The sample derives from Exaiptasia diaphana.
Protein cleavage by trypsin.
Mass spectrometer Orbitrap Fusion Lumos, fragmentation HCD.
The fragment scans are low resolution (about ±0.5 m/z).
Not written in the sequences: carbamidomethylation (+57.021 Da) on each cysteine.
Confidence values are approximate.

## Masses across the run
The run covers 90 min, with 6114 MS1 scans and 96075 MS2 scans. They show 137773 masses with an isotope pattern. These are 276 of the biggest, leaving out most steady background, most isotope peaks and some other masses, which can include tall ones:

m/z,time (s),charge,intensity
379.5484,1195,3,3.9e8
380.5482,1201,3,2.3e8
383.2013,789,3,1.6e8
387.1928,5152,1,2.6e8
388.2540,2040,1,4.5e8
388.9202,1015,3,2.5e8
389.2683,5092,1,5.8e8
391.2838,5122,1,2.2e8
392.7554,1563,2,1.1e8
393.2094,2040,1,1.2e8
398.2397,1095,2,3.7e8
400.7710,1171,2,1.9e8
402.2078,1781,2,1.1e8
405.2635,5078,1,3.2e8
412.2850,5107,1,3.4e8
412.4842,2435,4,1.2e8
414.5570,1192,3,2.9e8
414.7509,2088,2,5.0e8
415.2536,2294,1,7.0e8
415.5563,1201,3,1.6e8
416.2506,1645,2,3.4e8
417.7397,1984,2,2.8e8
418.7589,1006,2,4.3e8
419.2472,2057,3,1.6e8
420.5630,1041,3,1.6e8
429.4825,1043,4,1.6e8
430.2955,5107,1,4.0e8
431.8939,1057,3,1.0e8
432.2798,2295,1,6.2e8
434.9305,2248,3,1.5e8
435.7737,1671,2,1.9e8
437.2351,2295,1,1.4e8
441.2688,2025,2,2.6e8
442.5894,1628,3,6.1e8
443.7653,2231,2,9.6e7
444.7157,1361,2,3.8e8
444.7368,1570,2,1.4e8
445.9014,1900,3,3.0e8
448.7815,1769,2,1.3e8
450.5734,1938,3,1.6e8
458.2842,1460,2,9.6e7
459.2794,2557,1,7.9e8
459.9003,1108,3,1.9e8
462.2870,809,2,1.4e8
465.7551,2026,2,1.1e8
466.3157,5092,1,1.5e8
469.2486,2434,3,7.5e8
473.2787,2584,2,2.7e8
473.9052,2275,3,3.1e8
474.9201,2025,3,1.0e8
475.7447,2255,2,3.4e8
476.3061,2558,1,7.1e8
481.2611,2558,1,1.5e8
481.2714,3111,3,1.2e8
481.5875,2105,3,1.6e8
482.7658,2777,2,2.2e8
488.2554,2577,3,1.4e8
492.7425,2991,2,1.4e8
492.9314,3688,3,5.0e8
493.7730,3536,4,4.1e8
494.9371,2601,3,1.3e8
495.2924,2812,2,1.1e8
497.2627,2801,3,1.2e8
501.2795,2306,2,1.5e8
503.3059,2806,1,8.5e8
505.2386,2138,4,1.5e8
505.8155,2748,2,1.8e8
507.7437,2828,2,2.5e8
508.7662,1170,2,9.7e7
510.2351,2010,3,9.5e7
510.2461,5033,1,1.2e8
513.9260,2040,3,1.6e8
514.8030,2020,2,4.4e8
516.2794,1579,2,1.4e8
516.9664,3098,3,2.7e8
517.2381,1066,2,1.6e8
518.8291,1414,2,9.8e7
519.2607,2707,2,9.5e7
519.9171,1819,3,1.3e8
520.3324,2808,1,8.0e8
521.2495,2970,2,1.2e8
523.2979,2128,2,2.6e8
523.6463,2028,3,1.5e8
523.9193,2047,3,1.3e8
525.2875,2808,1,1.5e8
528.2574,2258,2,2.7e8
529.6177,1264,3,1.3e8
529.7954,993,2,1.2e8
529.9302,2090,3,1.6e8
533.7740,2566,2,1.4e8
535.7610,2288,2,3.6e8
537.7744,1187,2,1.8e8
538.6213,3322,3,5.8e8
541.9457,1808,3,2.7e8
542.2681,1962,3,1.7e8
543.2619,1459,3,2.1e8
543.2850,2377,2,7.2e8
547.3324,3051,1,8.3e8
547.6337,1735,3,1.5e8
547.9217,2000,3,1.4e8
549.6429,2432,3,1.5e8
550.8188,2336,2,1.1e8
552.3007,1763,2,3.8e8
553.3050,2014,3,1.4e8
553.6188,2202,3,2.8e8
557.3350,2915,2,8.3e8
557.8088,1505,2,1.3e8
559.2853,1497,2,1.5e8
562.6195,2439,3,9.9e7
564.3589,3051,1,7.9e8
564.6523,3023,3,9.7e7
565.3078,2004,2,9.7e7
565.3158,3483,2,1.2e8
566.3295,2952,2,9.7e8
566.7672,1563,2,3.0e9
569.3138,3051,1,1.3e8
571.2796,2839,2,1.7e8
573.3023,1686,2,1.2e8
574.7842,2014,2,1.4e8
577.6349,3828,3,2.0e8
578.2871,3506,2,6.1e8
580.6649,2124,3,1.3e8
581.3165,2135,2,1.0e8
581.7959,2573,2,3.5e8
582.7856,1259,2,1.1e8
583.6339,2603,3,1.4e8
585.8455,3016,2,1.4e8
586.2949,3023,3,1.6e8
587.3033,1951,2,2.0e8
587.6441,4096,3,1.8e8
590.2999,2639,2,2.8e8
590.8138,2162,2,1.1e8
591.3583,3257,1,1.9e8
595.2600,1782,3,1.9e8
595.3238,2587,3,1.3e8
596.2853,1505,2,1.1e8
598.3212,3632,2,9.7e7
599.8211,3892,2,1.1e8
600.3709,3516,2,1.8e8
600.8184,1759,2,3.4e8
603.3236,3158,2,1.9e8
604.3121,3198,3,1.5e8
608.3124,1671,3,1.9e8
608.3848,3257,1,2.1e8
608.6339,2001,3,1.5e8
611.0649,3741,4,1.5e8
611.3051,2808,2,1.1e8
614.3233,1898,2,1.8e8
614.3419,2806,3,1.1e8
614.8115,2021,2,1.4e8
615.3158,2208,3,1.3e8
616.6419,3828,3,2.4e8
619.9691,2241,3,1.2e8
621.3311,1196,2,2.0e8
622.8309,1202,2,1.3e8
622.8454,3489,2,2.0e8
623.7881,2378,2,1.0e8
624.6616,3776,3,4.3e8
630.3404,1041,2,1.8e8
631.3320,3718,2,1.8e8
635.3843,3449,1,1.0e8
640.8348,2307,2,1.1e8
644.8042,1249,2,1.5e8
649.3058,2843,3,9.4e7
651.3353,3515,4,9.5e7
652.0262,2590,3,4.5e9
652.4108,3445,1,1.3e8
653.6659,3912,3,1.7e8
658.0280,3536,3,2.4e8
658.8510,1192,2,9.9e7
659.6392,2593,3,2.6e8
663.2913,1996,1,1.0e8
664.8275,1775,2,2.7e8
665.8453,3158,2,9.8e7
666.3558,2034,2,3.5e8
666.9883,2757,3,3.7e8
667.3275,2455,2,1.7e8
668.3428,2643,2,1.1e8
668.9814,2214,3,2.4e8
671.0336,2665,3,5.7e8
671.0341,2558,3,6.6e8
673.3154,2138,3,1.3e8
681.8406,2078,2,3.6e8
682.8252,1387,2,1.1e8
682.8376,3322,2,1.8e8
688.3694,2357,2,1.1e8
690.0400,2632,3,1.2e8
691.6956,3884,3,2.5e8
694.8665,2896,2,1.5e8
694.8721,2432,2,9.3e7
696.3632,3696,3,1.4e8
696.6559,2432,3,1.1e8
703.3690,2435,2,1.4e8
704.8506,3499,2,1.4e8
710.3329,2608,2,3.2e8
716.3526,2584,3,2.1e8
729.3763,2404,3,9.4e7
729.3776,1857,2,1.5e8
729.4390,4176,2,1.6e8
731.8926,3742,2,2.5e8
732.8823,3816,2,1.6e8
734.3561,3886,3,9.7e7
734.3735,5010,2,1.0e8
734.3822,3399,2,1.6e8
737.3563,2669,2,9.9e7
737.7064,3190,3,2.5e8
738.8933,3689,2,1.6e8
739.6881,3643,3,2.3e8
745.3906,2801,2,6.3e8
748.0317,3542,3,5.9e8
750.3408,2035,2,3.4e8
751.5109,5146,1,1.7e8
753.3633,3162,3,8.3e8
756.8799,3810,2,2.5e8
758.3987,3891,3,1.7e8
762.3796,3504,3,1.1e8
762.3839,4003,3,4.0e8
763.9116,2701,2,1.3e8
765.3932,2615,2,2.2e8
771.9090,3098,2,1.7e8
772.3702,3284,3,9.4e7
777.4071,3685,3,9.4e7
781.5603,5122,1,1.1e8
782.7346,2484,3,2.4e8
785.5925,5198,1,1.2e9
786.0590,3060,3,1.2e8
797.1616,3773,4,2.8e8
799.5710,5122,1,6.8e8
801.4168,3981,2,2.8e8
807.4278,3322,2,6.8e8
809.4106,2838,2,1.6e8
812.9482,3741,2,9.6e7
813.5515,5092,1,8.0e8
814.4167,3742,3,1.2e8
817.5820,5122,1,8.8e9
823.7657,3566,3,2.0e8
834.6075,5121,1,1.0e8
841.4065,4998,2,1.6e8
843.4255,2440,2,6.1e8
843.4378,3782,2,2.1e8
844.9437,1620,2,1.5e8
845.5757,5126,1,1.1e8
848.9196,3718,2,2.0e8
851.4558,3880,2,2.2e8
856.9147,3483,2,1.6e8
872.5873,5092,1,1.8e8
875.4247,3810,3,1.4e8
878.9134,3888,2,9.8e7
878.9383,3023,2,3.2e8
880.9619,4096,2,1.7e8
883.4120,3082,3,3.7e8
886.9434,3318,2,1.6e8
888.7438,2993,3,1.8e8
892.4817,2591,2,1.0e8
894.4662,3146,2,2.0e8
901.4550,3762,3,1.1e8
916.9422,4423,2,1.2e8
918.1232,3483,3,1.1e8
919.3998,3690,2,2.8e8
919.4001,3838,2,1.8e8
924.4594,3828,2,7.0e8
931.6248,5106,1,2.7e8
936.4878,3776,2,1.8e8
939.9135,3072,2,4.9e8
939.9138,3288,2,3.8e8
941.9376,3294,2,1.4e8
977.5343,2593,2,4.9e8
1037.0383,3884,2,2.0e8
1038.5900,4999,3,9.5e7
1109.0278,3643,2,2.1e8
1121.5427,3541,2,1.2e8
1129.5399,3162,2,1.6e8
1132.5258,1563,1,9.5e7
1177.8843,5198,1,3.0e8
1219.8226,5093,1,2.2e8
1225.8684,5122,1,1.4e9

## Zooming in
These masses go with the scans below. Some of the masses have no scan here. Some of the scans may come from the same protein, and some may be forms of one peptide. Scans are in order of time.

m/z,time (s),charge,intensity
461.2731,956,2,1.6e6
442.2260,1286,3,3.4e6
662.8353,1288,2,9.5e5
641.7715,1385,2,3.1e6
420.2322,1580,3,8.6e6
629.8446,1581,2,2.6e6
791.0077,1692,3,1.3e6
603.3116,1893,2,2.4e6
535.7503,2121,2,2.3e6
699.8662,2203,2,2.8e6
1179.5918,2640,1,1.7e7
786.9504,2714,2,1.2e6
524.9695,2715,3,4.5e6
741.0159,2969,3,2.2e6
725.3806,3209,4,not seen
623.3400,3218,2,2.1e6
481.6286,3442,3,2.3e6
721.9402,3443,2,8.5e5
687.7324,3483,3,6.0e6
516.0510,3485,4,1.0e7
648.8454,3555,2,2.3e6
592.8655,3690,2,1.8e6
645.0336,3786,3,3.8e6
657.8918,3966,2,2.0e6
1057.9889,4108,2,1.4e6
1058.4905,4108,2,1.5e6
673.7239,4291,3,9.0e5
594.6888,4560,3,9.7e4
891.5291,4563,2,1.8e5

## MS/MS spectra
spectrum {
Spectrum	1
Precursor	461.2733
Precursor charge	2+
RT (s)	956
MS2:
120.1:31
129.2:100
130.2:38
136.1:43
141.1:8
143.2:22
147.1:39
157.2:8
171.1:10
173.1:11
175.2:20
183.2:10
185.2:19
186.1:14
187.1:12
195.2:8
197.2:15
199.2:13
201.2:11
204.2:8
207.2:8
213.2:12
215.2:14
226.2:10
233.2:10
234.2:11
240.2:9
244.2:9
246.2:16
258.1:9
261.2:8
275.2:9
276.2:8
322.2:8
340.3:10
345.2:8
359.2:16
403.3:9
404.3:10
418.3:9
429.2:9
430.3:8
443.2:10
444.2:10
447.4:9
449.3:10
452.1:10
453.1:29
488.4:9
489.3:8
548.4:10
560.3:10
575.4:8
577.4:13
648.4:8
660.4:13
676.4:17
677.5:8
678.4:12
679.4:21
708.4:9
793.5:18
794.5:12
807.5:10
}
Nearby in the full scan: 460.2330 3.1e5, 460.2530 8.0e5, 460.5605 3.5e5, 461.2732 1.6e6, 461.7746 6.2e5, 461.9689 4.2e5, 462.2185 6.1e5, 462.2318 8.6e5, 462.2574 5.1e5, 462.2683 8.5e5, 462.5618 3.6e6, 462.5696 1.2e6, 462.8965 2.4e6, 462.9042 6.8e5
Interpreted peaks: 129.2 (y1-H2O); 136.1 (Imm-Y); 147.1 (y1); 793.5 (y7); 676.4 (b6); 246.2 (y2); 577.4 (b5); 794.5 (y7 13C); 560.3 (b5-NH3); 345.2 (y3); 677.5 (b6 13C); 648.4 (a6)
Candidates, best first:
  KGDYIVVK (80%)

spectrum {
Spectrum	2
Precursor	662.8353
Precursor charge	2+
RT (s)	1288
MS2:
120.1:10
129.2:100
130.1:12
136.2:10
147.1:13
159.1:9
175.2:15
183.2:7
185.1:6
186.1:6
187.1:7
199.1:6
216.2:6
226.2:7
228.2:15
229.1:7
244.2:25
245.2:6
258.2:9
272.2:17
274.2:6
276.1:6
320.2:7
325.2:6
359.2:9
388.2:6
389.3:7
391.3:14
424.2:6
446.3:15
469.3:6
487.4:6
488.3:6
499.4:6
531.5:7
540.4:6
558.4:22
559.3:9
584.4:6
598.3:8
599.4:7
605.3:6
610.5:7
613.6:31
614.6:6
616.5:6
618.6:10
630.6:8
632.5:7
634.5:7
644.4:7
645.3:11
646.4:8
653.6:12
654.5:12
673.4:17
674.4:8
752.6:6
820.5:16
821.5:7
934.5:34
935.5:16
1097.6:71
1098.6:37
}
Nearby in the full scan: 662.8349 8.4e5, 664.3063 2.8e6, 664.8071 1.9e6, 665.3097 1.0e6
Interpreted peaks: 1097.6 (y9); 1098.6 (y9 13C); 934.5 (y8); 613.6 (y10²⁺); 558.4 (y5); 272.2 (y2); 673.4 (y6); 935.5 (y8 13C); 820.5 (y7); 228.2 (b2); 175.2 (y1); 391.3 (b3); 136.2 (Imm-Y); 120.1 (Imm-F); 359.2 (y3); 559.3 (y5 13C); 674.4 (y6 13C); 634.5 (b5-H2O); 488.3 (b4-NH3); 469.3 (y4-H2O)
Candidates, best first:
  VKYNFDAQSPR (99%)

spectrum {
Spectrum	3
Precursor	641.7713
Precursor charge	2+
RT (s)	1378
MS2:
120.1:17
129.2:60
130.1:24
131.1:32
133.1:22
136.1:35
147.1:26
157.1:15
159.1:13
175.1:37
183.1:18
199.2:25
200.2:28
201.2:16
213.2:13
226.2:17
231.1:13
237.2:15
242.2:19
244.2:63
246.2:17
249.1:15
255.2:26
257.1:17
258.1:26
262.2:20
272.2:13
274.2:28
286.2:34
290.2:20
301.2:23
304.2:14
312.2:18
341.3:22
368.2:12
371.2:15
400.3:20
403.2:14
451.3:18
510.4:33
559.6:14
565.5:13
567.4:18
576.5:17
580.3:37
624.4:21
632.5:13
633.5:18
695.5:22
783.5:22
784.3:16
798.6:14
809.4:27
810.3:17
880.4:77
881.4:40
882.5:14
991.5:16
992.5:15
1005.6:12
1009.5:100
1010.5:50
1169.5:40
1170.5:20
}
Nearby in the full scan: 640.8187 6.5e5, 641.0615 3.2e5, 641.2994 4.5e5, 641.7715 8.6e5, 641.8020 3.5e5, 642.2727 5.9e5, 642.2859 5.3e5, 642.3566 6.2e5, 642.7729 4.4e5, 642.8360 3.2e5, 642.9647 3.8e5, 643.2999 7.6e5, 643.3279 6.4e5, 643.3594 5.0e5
Interpreted peaks: 1009.5 (y8); 880.4 (y7); 1010.5 (y8 13C); 881.4 (y7 13C); 1169.5 (y9); 175.1 (y1); 580.3 (y4); 286.2 (y2-H2O); 274.2 (b2); 809.4 (y6); 695.5 (y5); 1170.5 (y9 13C); 451.3 (y3); 246.2 (a2); 810.3 (y6 13C); 120.1 (Imm-F); 157.1 (y1-H2O); 403.2 (b3); 304.2 (y2)
Candidates, best first:
  ICEANDEFER (99%)

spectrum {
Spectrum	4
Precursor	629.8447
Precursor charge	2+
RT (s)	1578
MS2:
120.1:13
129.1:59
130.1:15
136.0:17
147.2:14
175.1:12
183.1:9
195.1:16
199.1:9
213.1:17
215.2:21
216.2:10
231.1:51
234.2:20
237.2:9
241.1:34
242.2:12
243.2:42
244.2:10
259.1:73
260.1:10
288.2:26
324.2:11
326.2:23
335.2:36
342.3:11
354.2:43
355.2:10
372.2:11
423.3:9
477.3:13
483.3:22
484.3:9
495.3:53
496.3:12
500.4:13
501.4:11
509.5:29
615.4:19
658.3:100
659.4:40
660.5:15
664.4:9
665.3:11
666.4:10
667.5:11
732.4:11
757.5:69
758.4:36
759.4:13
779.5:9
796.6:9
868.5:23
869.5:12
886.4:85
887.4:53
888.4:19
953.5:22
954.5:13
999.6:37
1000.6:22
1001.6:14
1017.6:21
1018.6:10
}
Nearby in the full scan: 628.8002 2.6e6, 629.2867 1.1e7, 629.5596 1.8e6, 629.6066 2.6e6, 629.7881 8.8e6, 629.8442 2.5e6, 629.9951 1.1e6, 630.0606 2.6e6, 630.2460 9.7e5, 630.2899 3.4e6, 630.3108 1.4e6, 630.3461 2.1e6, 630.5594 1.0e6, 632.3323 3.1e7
Interpreted peaks: 886.4 (y7); 757.5 (y6); 129.1 (y1-H2O); 354.2 (y3-H2O); 758.4 (y6 13C); 868.5 (y7-H2O); 483.3 (y4-NH3); 147.2 (y1); 500.4 (y4); 869.5 (y7-H2O 13C); 372.2 (y3)
Candidates, best first:
  LMKEKEQQPK (90%)
  QMSPTVNQILK (5%)
More than one peptide fits the precursor and some of the fragments.

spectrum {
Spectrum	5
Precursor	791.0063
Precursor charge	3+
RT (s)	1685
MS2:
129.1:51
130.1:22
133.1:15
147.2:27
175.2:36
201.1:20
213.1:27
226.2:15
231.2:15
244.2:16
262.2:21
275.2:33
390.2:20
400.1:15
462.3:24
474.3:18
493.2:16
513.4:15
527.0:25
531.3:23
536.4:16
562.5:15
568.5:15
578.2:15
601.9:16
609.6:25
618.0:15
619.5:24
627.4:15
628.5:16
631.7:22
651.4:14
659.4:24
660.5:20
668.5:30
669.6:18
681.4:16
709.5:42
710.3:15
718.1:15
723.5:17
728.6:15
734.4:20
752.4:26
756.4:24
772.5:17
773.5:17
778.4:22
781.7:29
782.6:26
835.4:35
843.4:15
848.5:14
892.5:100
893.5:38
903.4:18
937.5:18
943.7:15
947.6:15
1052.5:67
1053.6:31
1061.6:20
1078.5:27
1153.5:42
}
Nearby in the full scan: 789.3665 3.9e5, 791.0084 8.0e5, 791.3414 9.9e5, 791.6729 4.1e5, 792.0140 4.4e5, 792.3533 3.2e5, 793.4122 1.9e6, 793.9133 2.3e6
Interpreted peaks: 892.5 (y9); 1052.5 (y10); 1153.5 (y11); 893.5 (y9 13C); 175.2 (y1); 835.4 (y8); 1053.6 (y10 13C); 527.0 (y10²⁺); 462.3 (b4-H2O); 756.4 (b6); 531.3 (y5); 778.4 (y7); 474.3 (y4); 536.4 (b9²⁺); 843.4 (b7)
Candidates, best first:
  (ac)-ATKHEFSVEM(ox)TCGGCSGAVER (98%)

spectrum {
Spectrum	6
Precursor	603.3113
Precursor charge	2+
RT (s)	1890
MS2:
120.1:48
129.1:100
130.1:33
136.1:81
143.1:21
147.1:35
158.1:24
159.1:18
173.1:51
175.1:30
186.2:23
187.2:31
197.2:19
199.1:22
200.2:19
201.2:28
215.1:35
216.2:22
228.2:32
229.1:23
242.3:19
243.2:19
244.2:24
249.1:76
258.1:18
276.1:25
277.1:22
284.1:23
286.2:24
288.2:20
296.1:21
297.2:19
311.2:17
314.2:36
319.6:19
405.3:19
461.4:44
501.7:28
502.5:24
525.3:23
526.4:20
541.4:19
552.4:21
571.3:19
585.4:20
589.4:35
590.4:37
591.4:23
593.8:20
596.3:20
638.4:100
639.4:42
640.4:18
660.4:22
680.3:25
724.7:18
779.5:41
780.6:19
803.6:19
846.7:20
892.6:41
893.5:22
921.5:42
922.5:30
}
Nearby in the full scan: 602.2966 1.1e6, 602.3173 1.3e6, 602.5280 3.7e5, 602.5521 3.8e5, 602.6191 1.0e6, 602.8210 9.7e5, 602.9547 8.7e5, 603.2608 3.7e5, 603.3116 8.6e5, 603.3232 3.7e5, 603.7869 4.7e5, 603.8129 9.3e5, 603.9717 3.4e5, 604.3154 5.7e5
Interpreted peaks: 129.1 (y1-H2O); 120.1 (Imm-F); 779.5 (y6); 892.6 (y7); 314.2 (b3); 147.1 (y1); 680.3 (y5); 276.1 (y2); 158.1 (a2); 286.2 (a3); 186.2 (b2); 893.5 (y7 13C); 296.1 (b3-H2O); 552.4 (y4); 780.6 (y6 13C); 405.3 (y3)
Candidates, best first:
  NAQLVQFEEK (99%)

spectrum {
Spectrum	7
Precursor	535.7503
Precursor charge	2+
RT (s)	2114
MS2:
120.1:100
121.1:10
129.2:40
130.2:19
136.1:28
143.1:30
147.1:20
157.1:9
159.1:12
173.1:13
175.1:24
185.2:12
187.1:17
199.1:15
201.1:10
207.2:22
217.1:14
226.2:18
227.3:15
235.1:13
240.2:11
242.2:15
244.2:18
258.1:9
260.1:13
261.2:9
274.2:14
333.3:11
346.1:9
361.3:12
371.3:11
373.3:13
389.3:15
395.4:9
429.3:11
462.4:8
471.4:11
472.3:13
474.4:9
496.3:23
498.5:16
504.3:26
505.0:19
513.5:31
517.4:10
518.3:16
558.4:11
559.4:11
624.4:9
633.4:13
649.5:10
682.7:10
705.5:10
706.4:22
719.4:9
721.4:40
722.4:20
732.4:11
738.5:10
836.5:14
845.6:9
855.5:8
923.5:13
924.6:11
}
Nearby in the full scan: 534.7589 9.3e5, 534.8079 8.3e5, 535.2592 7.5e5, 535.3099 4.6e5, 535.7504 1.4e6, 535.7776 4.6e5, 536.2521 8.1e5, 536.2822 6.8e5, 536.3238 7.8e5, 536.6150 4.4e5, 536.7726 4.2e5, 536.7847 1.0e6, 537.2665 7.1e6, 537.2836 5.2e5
Interpreted peaks: 129.2 (y1-H2O); 721.4 (y5); 136.1 (Imm-Y); 496.3 (y3); 207.2 (a2); 722.4 (y5 13C); 147.1 (y1); 217.1 (b2-H2O); 836.5 (y6); 923.5 (y7); 235.1 (b2); 361.3 (y5²⁺); 159.1 (Imm-W); 429.3 (b4-H2O); 333.3 (y2); 738.5 (b6); 624.4 (y4); 462.4 (y7²⁺)
Candidates, best first:
  FSDPQYWK (99%)

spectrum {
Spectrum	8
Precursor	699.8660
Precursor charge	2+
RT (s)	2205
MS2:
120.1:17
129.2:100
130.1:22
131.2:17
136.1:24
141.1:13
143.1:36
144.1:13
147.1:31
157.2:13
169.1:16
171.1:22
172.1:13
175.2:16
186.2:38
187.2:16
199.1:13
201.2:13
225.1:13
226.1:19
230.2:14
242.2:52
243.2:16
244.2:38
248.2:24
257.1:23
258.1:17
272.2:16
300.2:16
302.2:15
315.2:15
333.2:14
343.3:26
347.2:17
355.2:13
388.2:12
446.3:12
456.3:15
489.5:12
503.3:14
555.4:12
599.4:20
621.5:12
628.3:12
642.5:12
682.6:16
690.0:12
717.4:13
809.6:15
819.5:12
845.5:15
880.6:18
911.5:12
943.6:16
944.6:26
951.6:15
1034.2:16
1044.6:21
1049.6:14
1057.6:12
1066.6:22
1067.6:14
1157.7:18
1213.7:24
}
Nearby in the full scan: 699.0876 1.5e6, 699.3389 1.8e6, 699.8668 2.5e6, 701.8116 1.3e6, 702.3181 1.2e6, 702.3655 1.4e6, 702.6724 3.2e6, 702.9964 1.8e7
Interpreted peaks: 129.2 (y1-H2O); 186.2 (b2); 147.1 (y1); 248.2 (y2); 1213.7 (y11); 1066.6 (y10); 880.6 (y8); 120.1 (Imm-F); 347.2 (y3); 169.1 (b2-NH3); 951.6 (y9); 809.6 (y7); 315.2 (b3-H2O); 1067.6 (y10 13C); 333.2 (b3); 446.3 (y4)
Candidates, best first:
  GKFDAASEFVVTK (99%)

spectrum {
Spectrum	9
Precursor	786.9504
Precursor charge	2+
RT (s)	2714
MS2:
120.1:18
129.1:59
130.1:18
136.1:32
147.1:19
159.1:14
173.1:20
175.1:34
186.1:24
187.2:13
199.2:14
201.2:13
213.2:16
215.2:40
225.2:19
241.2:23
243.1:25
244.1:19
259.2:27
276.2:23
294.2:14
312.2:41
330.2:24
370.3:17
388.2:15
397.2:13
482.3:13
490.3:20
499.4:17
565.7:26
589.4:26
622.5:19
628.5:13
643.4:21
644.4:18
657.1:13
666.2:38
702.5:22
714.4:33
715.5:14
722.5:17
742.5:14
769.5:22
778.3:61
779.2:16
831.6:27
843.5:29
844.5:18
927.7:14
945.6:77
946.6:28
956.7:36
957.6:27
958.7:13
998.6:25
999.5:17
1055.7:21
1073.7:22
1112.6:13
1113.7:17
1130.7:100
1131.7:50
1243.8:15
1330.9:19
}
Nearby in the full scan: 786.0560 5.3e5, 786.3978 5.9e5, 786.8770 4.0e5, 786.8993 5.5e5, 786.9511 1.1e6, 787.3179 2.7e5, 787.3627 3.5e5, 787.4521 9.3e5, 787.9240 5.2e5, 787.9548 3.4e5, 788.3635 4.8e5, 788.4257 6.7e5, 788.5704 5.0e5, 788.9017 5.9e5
Interpreted peaks: 1130.7 (y10); 945.6 (y8); 778.3 (p-H2O²⁺); 1131.7 (y10 13C); 312.2 (b3-H2O); 215.2 (a2); 666.2 (y12²⁺); 175.1 (y1); 843.5 (a8); 946.6 (y8 13C); 259.2 (y2-NH3); 831.6 (y7); 589.4 (y5); 243.1 (b2); 330.2 (b3); 276.2 (y2); 702.5 (y6); 1073.7 (y9); 1055.7 (y9-H2O or a10); 490.3 (y4); 622.5 (y11²⁺); 1330.9 (y12); 225.2 (b2-H2O); 722.5 (y13²⁺); 1113.7 (y10-NH3); 1243.8 (y11); 742.5 (b7); 482.3 (b5-H2O); 628.5 (b6)
Candidates, best first:
  ELSIGKNEIVTLTR (99%)

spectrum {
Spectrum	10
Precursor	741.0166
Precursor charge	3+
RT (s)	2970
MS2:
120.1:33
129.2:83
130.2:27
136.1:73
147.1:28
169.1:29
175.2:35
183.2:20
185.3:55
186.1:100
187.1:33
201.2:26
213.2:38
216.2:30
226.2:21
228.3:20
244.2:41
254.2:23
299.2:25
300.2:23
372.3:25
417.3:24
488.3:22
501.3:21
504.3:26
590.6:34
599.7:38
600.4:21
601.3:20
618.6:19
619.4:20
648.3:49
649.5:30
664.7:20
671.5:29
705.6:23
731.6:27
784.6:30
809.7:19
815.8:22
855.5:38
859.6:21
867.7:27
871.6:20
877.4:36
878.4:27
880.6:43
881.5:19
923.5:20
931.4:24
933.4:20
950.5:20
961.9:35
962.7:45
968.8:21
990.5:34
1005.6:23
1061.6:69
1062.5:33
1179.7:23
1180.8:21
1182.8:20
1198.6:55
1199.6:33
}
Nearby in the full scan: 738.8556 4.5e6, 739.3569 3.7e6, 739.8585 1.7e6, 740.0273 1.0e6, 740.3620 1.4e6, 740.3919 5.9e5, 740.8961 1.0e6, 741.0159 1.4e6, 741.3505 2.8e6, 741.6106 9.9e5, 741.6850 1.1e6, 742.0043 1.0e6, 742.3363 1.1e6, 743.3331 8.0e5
Interpreted peaks: 186.1 (b2); 136.1 (Imm-Y); 1061.6 (y9); 1198.6 (y10); 648.3 (y5 or b6); 880.6 (y15²⁺); 599.7 (y10²⁺); 877.4 (y7); 961.9 (y16²⁺); 175.2 (y1); 990.5 (y8); 1062.5 (y9 13C); 1199.6 (y10 13C); 169.1 (b2-NH3); 867.7 (b15²⁺); 299.2 (b3); 815.8 (y14²⁺); 488.3 (y4); 950.5 (b17-H2O²⁺); 871.6 (y15-H2O²⁺)
Candidates, best first:
  ANIYEGLYVHAINDCPSER (99%)

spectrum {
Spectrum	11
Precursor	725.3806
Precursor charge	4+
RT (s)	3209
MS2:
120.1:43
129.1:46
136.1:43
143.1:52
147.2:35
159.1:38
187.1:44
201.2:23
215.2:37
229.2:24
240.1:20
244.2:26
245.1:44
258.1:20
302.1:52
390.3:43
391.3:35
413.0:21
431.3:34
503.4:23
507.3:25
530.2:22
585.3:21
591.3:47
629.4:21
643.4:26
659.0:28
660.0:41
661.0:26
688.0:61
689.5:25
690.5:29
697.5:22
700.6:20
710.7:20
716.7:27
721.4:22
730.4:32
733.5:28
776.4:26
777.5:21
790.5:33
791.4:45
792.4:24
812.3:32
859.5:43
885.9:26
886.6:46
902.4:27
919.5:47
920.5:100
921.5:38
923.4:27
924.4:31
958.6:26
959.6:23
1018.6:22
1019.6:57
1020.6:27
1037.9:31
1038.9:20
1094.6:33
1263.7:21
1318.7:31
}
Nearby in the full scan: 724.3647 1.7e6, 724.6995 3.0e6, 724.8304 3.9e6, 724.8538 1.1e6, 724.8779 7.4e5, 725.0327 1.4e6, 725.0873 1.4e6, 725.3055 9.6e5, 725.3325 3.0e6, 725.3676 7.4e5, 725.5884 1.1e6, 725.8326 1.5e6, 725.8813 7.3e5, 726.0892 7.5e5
Interpreted peaks: 129.1 (y1-H2O); 120.1 (Imm-F); 136.1 (Imm-Y); 859.5 (y17²⁺); 660.0 (b17³⁺); 147.2 (y1); 1318.7 (b24²⁺); 690.5 (y7-NH3); 923.4 (y18²⁺); 776.4 (b6); 244.2 (y2-H2O); 503.4 (y5-H2O); 629.4 (b5)
Candidates, best first:
  HKSYIFYIQEGKPKGTVVDSVTASDK with an M+1 precursor (90%)

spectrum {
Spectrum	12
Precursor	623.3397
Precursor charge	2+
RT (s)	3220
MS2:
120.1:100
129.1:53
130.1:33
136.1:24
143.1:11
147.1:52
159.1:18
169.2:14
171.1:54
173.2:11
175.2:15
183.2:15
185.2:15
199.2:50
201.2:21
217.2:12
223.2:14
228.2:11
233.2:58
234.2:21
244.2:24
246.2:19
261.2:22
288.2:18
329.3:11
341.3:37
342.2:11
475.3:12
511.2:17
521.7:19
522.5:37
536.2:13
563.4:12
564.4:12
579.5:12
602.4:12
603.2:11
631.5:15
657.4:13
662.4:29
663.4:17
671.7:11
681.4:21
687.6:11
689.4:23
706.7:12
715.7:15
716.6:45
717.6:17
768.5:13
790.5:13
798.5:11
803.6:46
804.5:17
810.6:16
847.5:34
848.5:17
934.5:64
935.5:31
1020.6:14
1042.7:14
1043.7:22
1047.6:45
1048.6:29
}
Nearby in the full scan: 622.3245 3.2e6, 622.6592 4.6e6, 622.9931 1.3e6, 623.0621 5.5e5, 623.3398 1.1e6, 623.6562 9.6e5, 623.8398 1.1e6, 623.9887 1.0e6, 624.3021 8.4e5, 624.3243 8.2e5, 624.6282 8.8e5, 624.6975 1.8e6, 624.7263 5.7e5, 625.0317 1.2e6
Interpreted peaks: 120.1 (Imm-F); 934.5 (y9); 171.1 (a2); 199.2 (b2); 1047.6 (y10); 847.5 (y8); 935.5 (y9 13C); 1048.6 (y10 13C); 662.4 (y5); 681.4 (b8); 159.1 (Imm-W); 848.5 (y8 13C); 175.2 (y1); 790.5 (y7)
Candidates, best first:
  VVLSGGAPWGFR (99%)

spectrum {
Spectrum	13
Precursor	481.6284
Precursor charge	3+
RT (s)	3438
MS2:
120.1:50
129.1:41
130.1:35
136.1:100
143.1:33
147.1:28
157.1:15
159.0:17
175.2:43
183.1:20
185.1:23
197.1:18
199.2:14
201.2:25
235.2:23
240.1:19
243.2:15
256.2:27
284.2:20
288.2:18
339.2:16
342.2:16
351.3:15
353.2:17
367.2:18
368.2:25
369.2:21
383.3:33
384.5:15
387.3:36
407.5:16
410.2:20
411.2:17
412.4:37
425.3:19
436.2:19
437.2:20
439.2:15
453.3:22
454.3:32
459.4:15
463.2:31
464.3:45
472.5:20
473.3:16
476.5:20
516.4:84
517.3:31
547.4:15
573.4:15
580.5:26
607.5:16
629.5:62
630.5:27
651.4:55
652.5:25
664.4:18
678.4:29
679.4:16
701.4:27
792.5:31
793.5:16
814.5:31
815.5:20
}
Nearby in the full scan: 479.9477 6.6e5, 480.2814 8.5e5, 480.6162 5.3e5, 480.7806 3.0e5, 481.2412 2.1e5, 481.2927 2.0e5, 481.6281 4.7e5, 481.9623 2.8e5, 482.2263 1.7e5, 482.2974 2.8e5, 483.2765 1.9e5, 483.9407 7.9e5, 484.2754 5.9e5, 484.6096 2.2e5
Interpreted peaks: 136.1 (Imm-Y); 516.4 (y4); 629.5 (y5); 651.4 (b7); 464.3 (b9²⁺); 175.2 (y1); 412.4 (b4); 387.3 (y3); 814.5 (b8); 517.3 (y4 13C); 792.5 (y6); 630.5 (y5 13C); 580.5 (b6); 652.5 (b7 13C); 815.5 (b8 13C); 288.2 (y2); 793.5 (y6 13C); 157.1 (y1-H2O)
Candidates, best first:
  KGIIPAAYLEVLR (99%)

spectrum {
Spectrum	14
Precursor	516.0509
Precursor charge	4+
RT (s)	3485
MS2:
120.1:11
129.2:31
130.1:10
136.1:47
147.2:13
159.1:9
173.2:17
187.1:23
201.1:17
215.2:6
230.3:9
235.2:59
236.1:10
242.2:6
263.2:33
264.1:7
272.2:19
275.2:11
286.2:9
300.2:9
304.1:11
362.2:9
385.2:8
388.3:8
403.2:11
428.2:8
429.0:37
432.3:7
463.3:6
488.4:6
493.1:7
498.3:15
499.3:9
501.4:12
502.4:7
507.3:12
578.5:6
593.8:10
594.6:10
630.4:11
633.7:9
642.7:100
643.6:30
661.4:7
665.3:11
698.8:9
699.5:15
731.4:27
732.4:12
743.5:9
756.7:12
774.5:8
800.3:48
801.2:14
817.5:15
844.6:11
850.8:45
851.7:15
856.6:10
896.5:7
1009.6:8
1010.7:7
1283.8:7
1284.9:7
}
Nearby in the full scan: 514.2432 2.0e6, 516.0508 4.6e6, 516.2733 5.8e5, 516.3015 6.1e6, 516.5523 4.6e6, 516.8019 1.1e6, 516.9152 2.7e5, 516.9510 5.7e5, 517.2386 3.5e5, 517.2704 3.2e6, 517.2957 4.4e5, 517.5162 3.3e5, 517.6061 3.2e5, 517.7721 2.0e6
Interpreted peaks: 642.7 (y11²⁺); 235.2 (a2); 800.3 (y14²⁺); 136.1 (Imm-Y); 850.8 (y15²⁺); 429.0 (y11³⁺ or y7²⁺); 263.2 (b2); 129.2 (y1-H2O); 147.2 (y1); 756.7 (y13²⁺); 501.4 (y4); 275.2 (y2); 630.4 (y5); 665.3 (b6); 593.8 (y10²⁺); 856.6 (y7); 698.8 (y12²⁺); 743.5 (y6); 362.2 (b3); 388.3 (y3); 493.1 (y8²⁺); 1283.8 (y11); 463.3 (b4)
Candidates, best first:
  VYVTSDLPSDKLLEIIKK (99%)

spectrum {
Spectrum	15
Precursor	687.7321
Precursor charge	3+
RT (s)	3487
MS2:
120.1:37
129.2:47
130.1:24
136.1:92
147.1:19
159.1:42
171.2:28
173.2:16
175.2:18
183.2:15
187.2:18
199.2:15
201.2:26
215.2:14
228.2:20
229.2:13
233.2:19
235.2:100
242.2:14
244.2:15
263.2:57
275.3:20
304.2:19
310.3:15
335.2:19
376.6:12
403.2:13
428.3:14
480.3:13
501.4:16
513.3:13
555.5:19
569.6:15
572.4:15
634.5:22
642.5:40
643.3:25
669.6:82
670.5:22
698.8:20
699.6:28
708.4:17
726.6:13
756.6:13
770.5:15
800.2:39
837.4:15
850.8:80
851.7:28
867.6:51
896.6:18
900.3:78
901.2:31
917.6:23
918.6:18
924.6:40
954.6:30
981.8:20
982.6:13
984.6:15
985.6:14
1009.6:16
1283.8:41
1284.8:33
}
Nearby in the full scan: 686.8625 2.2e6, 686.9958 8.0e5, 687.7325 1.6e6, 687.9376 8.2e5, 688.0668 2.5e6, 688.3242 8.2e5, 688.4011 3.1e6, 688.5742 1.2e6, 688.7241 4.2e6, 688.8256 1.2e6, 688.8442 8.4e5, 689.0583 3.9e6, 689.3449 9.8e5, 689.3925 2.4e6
The same neutral mass as scan 14, in a different charge state and at about the same time. Recurring here: scan 14's y2, y4, y11, y11²⁺, y12²⁺, y13²⁺, y14²⁺ and y15²⁺.
Interpreted peaks: 235.2 (a2); 136.1 (Imm-Y); 850.8 (y15²⁺); 900.3 (y16²⁺); 263.2 (b2); 129.2 (y1-H2O); 1283.8 (y11); 642.5 (y11²⁺); 800.2 (y14²⁺); 1284.8 (y11 13C); 981.8 (y17²⁺); 698.8 (y12²⁺); 275.3 (y2); 147.1 (y1); 501.4 (y4); 984.6 (y8); 837.4 (b15²⁺); 756.6 (y13²⁺)
Candidates, best first:
  VYVTSDLPSDKLLEIIKK (99%)

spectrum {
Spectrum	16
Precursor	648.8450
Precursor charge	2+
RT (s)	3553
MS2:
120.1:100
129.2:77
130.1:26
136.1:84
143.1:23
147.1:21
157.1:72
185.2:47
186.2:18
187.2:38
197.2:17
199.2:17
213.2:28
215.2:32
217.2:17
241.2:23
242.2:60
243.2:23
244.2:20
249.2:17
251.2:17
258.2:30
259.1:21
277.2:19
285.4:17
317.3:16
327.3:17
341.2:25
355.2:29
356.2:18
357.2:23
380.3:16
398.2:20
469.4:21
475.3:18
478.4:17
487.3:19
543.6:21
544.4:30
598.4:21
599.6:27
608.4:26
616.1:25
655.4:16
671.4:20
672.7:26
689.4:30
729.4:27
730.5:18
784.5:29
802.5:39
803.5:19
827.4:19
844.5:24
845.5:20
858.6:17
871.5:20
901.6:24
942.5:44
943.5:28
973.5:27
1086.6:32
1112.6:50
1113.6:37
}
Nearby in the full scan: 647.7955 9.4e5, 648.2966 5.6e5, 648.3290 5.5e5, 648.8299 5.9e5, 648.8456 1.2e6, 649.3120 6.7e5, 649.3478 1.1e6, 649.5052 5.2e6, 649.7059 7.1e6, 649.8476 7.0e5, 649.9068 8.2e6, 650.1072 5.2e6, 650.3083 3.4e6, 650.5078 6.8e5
Interpreted peaks: 120.1 (Imm-F); 136.1 (Imm-Y); 129.2 (y1-H2O); 157.1 (a2); 242.2 (b3); 1112.6 (y10); 185.2 (b2); 942.5 (y8); 1113.6 (y10 13C); 355.2 (b4); 943.5 (y8 13C); 147.1 (y1); 398.2 (a5); 871.5 (y7); 327.3 (a4); 317.3 (y3)
Candidates, best first:
  AIGLADEYFGIK (98%)

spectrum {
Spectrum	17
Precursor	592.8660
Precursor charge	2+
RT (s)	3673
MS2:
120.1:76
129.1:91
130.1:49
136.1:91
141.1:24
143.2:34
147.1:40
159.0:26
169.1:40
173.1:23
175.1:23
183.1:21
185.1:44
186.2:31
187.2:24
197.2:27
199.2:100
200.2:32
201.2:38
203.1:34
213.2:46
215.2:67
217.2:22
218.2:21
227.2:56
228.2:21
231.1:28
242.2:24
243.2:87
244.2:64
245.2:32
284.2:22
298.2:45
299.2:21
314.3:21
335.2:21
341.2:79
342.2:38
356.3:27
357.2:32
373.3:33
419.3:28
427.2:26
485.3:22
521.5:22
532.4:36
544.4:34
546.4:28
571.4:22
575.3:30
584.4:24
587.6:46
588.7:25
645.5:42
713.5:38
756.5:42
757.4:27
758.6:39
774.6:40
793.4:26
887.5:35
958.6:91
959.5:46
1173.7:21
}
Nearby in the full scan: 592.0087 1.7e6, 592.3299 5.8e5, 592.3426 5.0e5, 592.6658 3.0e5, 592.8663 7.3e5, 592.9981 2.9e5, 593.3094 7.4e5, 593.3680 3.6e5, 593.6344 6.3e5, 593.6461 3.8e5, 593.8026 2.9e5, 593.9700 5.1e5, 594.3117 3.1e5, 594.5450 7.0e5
Interpreted peaks: 199.2 (a2); 958.6 (y9); 129.1 (y1-H2O); 227.2 (b2); 959.5 (y9 13C); 298.2 (b3); 645.5 (y6); 147.1 (y1); 758.6 (y7); 532.4 (y5); 887.5 (y8); 419.3 (y4); 427.2 (b4); 217.2 (y2-NH3); 314.3 (y6-H2O²⁺)
Candidates, best first:
  LLAEILLNASK (95%)

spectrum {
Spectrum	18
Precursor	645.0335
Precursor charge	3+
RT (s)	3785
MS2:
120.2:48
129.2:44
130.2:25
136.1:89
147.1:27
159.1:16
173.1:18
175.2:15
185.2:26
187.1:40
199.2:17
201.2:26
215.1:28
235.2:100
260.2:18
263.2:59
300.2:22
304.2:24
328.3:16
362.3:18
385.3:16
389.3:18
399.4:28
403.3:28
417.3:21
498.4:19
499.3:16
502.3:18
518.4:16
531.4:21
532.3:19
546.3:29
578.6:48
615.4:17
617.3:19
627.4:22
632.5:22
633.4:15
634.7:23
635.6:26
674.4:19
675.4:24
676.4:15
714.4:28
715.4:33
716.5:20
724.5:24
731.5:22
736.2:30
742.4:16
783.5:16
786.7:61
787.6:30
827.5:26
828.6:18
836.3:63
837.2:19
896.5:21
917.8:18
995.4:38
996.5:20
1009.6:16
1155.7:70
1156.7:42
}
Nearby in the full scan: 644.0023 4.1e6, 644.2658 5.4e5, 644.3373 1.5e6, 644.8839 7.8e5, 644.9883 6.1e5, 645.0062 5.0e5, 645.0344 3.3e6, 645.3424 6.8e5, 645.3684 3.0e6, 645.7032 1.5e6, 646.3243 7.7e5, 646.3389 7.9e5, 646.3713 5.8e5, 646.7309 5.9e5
Relative to scan 15, this peptide measures about 128.10 Da lighter. Shared peaks include scan 15's b2 and y1. Shifted by that mass, divided by the ion's charge: scan 15's y11 to 1155.7 (y10 here), y11²⁺ to 578.6 (y10²⁺ here), y14²⁺ to 736.2 (y13²⁺ here), y15²⁺ to 786.7 (y14²⁺ here), y16²⁺ to 836.3 (y15²⁺ here).
Interpreted peaks: 235.2 (a2); 136.1 (Imm-Y); 1155.7 (y10); 836.3 (y15²⁺); 786.7 (y14²⁺); 263.2 (b2); 578.6 (y10²⁺); 129.2 (y1-H2O); 1156.7 (y10 13C); 187.1 (y3²⁺); 736.2 (y13²⁺); 147.1 (y1); 260.2 (y2); 362.3 (b3); 917.8 (y16²⁺); 502.3 (y4); 615.4 (y5)
Candidates, best first:
  VYVTSDLPSDKLLEIIK (99%)

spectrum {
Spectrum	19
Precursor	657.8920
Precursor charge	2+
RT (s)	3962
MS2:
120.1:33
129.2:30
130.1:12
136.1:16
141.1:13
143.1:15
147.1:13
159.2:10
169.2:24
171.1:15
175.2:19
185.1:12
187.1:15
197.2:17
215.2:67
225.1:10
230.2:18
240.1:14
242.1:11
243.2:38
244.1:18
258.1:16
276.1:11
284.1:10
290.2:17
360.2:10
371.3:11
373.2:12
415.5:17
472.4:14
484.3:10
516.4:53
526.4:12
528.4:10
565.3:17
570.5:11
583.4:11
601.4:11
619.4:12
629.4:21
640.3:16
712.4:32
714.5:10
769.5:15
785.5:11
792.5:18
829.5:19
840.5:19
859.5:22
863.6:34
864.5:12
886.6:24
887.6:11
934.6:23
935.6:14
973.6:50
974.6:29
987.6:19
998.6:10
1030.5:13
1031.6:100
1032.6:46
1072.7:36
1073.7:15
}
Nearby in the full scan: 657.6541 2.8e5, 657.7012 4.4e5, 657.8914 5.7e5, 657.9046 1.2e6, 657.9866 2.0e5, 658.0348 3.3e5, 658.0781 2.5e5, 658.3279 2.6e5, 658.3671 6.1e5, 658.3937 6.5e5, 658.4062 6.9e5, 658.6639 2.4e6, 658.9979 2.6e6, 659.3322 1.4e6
Against scan 13, the neutral mass is about 128.09 Da lighter. Recurring here: scan 13's y1, y5 and y6. Moved by the same mass: scan 13's b4 to 284.1 (b3 here).
Interpreted peaks: 1031.6 (y9); 516.4 (y4 or y9²⁺); 1032.6 (y9 13C); 863.6 (y7); 934.6 (y8); 629.4 (y5); 175.2 (y1); 792.5 (y6); 136.1 (Imm-Y); 143.1 (a2); 171.1 (b2); 935.6 (y8 13C); 864.5 (y7 13C); 284.1 (b3)
Candidates, best first:
  GIIPAAYLEVLR (99%)

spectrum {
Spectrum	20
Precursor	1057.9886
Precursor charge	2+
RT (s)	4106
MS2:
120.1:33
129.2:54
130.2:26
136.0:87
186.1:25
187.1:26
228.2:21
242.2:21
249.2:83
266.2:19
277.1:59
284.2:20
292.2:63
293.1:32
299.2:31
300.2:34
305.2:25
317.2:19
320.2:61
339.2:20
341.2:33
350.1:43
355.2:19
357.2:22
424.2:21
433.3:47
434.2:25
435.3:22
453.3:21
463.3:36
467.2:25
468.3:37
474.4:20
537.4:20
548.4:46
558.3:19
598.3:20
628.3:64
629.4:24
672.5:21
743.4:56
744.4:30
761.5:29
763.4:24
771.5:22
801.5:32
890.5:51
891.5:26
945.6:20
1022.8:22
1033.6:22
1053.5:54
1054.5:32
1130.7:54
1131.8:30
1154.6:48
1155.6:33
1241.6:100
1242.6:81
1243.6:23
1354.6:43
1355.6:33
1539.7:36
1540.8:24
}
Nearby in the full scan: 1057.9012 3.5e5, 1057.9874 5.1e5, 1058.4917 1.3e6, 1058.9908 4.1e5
Interpreted peaks: 1241.6 (y10); 136.0 (Imm-Y); 249.2 (a2); 1242.6 (y10 13C); 628.3 (y5); 277.1 (b2); 743.4 (y6); 129.2 (y1-H2O); 1053.5 (y8); 890.5 (y7); 1154.6 (y9); 548.4 (a5); 1354.6 (y11); 468.3 (y4); 1539.7 (y13); 463.3 (b4); 1155.6 (y9 13C); 120.1 (Imm-F); 1355.6 (y11 13C); 1054.5 (y8 13C); 744.4 (y6 13C); 761.5 (b7); 891.5 (y7 13C); 305.2 (y3); 1540.8 (y13 13C); 629.4 (y5 13C); 558.3 (b5-H2O)
Candidates, best first:
  LYEGLGQLSTYFDCYSAK (99%)

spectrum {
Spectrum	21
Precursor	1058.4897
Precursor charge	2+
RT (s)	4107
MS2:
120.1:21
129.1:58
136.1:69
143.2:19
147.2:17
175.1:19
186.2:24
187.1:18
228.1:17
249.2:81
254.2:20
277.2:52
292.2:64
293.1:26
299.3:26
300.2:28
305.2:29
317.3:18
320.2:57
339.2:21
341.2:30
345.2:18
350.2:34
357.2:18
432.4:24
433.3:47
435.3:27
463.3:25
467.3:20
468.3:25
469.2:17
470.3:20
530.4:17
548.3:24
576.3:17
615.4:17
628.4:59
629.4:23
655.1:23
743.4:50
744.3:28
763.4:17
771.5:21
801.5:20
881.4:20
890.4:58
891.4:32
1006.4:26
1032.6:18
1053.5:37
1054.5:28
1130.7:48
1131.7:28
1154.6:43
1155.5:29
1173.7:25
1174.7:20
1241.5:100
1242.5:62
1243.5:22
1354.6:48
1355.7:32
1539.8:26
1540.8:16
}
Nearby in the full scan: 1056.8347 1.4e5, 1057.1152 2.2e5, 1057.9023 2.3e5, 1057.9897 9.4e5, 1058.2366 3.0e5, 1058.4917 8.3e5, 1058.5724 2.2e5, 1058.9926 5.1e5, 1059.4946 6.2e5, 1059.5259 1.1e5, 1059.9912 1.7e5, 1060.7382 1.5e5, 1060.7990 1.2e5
Interpreted peaks: 1241.5 (y10); 249.2 (a2); 136.1 (Imm-Y); 1242.5 (y10 13C); 628.4 (y5); 890.4 (y7); 129.1 (y1-H2O); 277.2 (b2); 743.4 (y6); 1354.6 (y11); 1154.6 (y9); 1053.5 (y8); 1355.7 (y11 13C); 891.4 (y7 13C); 305.2 (y3); 1155.5 (y9 13C); 1054.5 (y8 13C); 435.3 (a4); 1539.8 (y13); 463.3 (b4); 468.3 (y4); 548.3 (a5); 629.4 (y5 13C); 120.1 (Imm-F); 615.4 (b6-H2O); 147.2 (y1); 576.3 (b5); 1540.8 (y13 13C)
Candidates, best first:
  LYEGLGQLSTYFDCYSAK with an M+1 precursor (99%)

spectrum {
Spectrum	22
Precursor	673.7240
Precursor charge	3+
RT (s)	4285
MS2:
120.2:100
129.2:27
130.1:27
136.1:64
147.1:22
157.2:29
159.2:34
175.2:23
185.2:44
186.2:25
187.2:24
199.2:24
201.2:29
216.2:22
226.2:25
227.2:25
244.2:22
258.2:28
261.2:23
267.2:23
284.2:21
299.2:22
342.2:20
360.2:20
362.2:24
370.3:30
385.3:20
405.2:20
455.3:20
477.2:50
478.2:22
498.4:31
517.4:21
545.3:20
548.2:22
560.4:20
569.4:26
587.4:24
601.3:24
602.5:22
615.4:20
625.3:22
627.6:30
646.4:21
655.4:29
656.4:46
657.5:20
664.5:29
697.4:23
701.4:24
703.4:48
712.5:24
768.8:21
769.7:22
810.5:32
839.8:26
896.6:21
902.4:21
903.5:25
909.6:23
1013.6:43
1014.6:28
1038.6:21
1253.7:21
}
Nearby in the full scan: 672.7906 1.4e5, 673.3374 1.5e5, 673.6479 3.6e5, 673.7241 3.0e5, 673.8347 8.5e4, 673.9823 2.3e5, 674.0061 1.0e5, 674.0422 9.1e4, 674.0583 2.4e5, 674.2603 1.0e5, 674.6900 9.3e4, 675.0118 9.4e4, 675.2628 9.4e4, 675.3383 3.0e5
Interpreted peaks: 703.4 (y14-H2O²⁺); 185.2 (b2); 810.5 (y7); 498.4 (y4); 627.6 (y12²⁺); 370.3 (b4); 157.2 (a2); 130.1 (y1-NH3); 129.2 (y1-H2O); 569.4 (y5); 712.5 (y14²⁺); 267.2 (y2-NH3); 909.6 (y8); 697.4 (y6); 147.1 (y1); 768.8 (y15²⁺); 284.2 (y2); 1038.6 (y9); 1253.7 (y12); 455.3 (a5 or y8²⁺); 385.3 (y3); 342.2 (a4)
Candidates, best first:
  IAANLLGLSGAEVIQALTHK (99%)

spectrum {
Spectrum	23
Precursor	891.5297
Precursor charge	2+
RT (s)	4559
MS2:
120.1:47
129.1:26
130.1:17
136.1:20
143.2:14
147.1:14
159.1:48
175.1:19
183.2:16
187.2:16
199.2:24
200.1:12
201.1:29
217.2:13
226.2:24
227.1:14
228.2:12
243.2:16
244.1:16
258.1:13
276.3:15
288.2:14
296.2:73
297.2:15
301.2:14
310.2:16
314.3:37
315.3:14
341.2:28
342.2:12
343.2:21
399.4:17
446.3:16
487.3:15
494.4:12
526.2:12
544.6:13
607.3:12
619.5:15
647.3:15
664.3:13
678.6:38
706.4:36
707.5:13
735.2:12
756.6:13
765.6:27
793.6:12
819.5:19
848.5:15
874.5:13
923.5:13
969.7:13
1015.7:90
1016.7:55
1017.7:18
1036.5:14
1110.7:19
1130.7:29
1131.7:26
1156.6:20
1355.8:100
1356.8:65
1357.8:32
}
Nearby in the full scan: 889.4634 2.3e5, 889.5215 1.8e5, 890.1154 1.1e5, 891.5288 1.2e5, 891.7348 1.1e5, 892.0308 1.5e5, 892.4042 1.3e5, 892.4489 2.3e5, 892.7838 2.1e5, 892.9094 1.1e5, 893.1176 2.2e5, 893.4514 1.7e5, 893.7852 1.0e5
Interpreted peaks: 1355.8 (y12); 1015.7 (y9); 296.2 (b3-H2O); 1356.8 (y12 13C); 1016.7 (y9 13C); 120.1 (Imm-F); 678.6 (y12²⁺); 314.3 (b3); 706.4 (y6); 201.1 (b2); 1130.7 (y10); 1131.7 (y10 13C); 819.5 (y7); 175.1 (y1); 399.4 (a4); 446.3 (y4); 183.2 (b2-H2O); 288.2 (y2); 707.5 (y6 13C); 735.2 (y13²⁺)
Candidates, best first:
  ISIIPQDPVLFIGTIR (99%)

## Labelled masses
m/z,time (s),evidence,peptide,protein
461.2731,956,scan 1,KGDYIVVK (uncertain),"Uncharacterized protein (A0A913WTT2), if the peptide is right"
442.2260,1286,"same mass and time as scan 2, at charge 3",VKYNFDAQSPR,Uncharacterized protein (A0A913WTT2)
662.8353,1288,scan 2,VKYNFDAQSPR,Uncharacterized protein (A0A913WTT2)
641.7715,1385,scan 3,ICEANDEFER,Uncharacterized protein (A0A913YIJ0)
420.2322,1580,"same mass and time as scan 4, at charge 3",LMKEKEQQPK,-
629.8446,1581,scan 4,LMKEKEQQPK,-
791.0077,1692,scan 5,(ac)-ATKHEFSVEM(ox)TCGGCSGAVER,Copper transport protein ATOX1 (A0A913XTV3)
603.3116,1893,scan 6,NAQLVQFEEK,Uncharacterized protein (A0A913Y282)
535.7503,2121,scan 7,FSDPQYWK,Uncharacterized protein (A0A913XZP5)
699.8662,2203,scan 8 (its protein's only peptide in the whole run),GKFDAASEFVVTK,NADH:ubiquinone oxidoreductase-like 20kDa subunit domain-containing protein (A0A913Y7M0) (rests on one peptide)
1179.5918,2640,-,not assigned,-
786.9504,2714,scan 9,ELSIGKNEIVTLTR,Uncharacterized protein (A0A913WTT2)
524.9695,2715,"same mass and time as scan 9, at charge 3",ELSIGKNEIVTLTR,Uncharacterized protein (A0A913WTT2)
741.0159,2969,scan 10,ANIYEGLYVHAINDCPSER,Uncharacterized protein (A0A913WTT2)
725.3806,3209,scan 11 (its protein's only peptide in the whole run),HKSYIFYIQEGKPKGTVVDSVTASDK with an M+1 precursor,Cadherin domain-containing protein (A0A913YAZ7) (rests on one peptide)
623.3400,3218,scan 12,VVLSGGAPWGFR,Uncharacterized protein (A0A913WTT2)
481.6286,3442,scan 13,KGIIPAAYLEVLR,Uncharacterized protein (A0A913WTT2)
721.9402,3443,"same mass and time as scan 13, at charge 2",KGIIPAAYLEVLR,Uncharacterized protein (A0A913WTT2)
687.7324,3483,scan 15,VYVTSDLPSDKLLEIIKK,Copper transport protein ATOX1 (A0A913XTV3)
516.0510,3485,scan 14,VYVTSDLPSDKLLEIIKK,Copper transport protein ATOX1 (A0A913XTV3)
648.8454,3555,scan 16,AIGLADEYFGIK,Eukaryotic translation initiation factor 4 gamma 2 (A0A913Y3F8)
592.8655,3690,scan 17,LLAEILLNASK,Eukaryotic translation initiation factor 4 gamma 2 (A0A913Y3F8)
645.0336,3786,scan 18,VYVTSDLPSDKLLEIIK,Copper transport protein ATOX1 (A0A913XTV3)
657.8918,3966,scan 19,GIIPAAYLEVLR,Uncharacterized protein (A0A913WTT2)
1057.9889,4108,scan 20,LYEGLGQLSTYFDCYSAK,Uncharacterized protein (A0A913YIJ0)
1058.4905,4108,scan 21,LYEGLGQLSTYFDCYSAK with an M+1 precursor,Uncharacterized protein (A0A913YIJ0)
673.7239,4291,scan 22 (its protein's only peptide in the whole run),IAANLLGLSGAEVIQALTHK,Unconventional myosin-XV (A0A913XDV1) (rests on one peptide)
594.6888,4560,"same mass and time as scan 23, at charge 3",ISIIPQDPVLFIGTIR,Multidrug resistance-associated protein 5-like (A0A913XQV9)
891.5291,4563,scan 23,ISIIPQDPVLFIGTIR,Multidrug resistance-associated protein 5-like (A0A913XQV9)

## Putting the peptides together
- Scans 2, 9, 10, 12, 13 and 19: 6 peptides of Uncharacterized protein (A0A913WTT2). These scans cover residues 9-20, 45-63, 692-716 and 731-743 of its 916 residues. Scan 1 may belong here too.
- Scans 3, 20 and 21: 2 peptides of Uncharacterized protein (A0A913YIJ0). These scans cover residues 208-225 and 291-300 of its 382 residues.
- Scans 5, 14, 15 and 18: 3 peptides of Copper transport protein ATOX1 (A0A913XTV3). These scans cover residues 2-22 and 42-59 of its 70 residues.
- Scans 16 and 17: 2 peptides of Eukaryotic translation initiation factor 4 gamma 2 (A0A913Y3F8). These scans cover residues 310-321 and 438-448 of its 658 residues.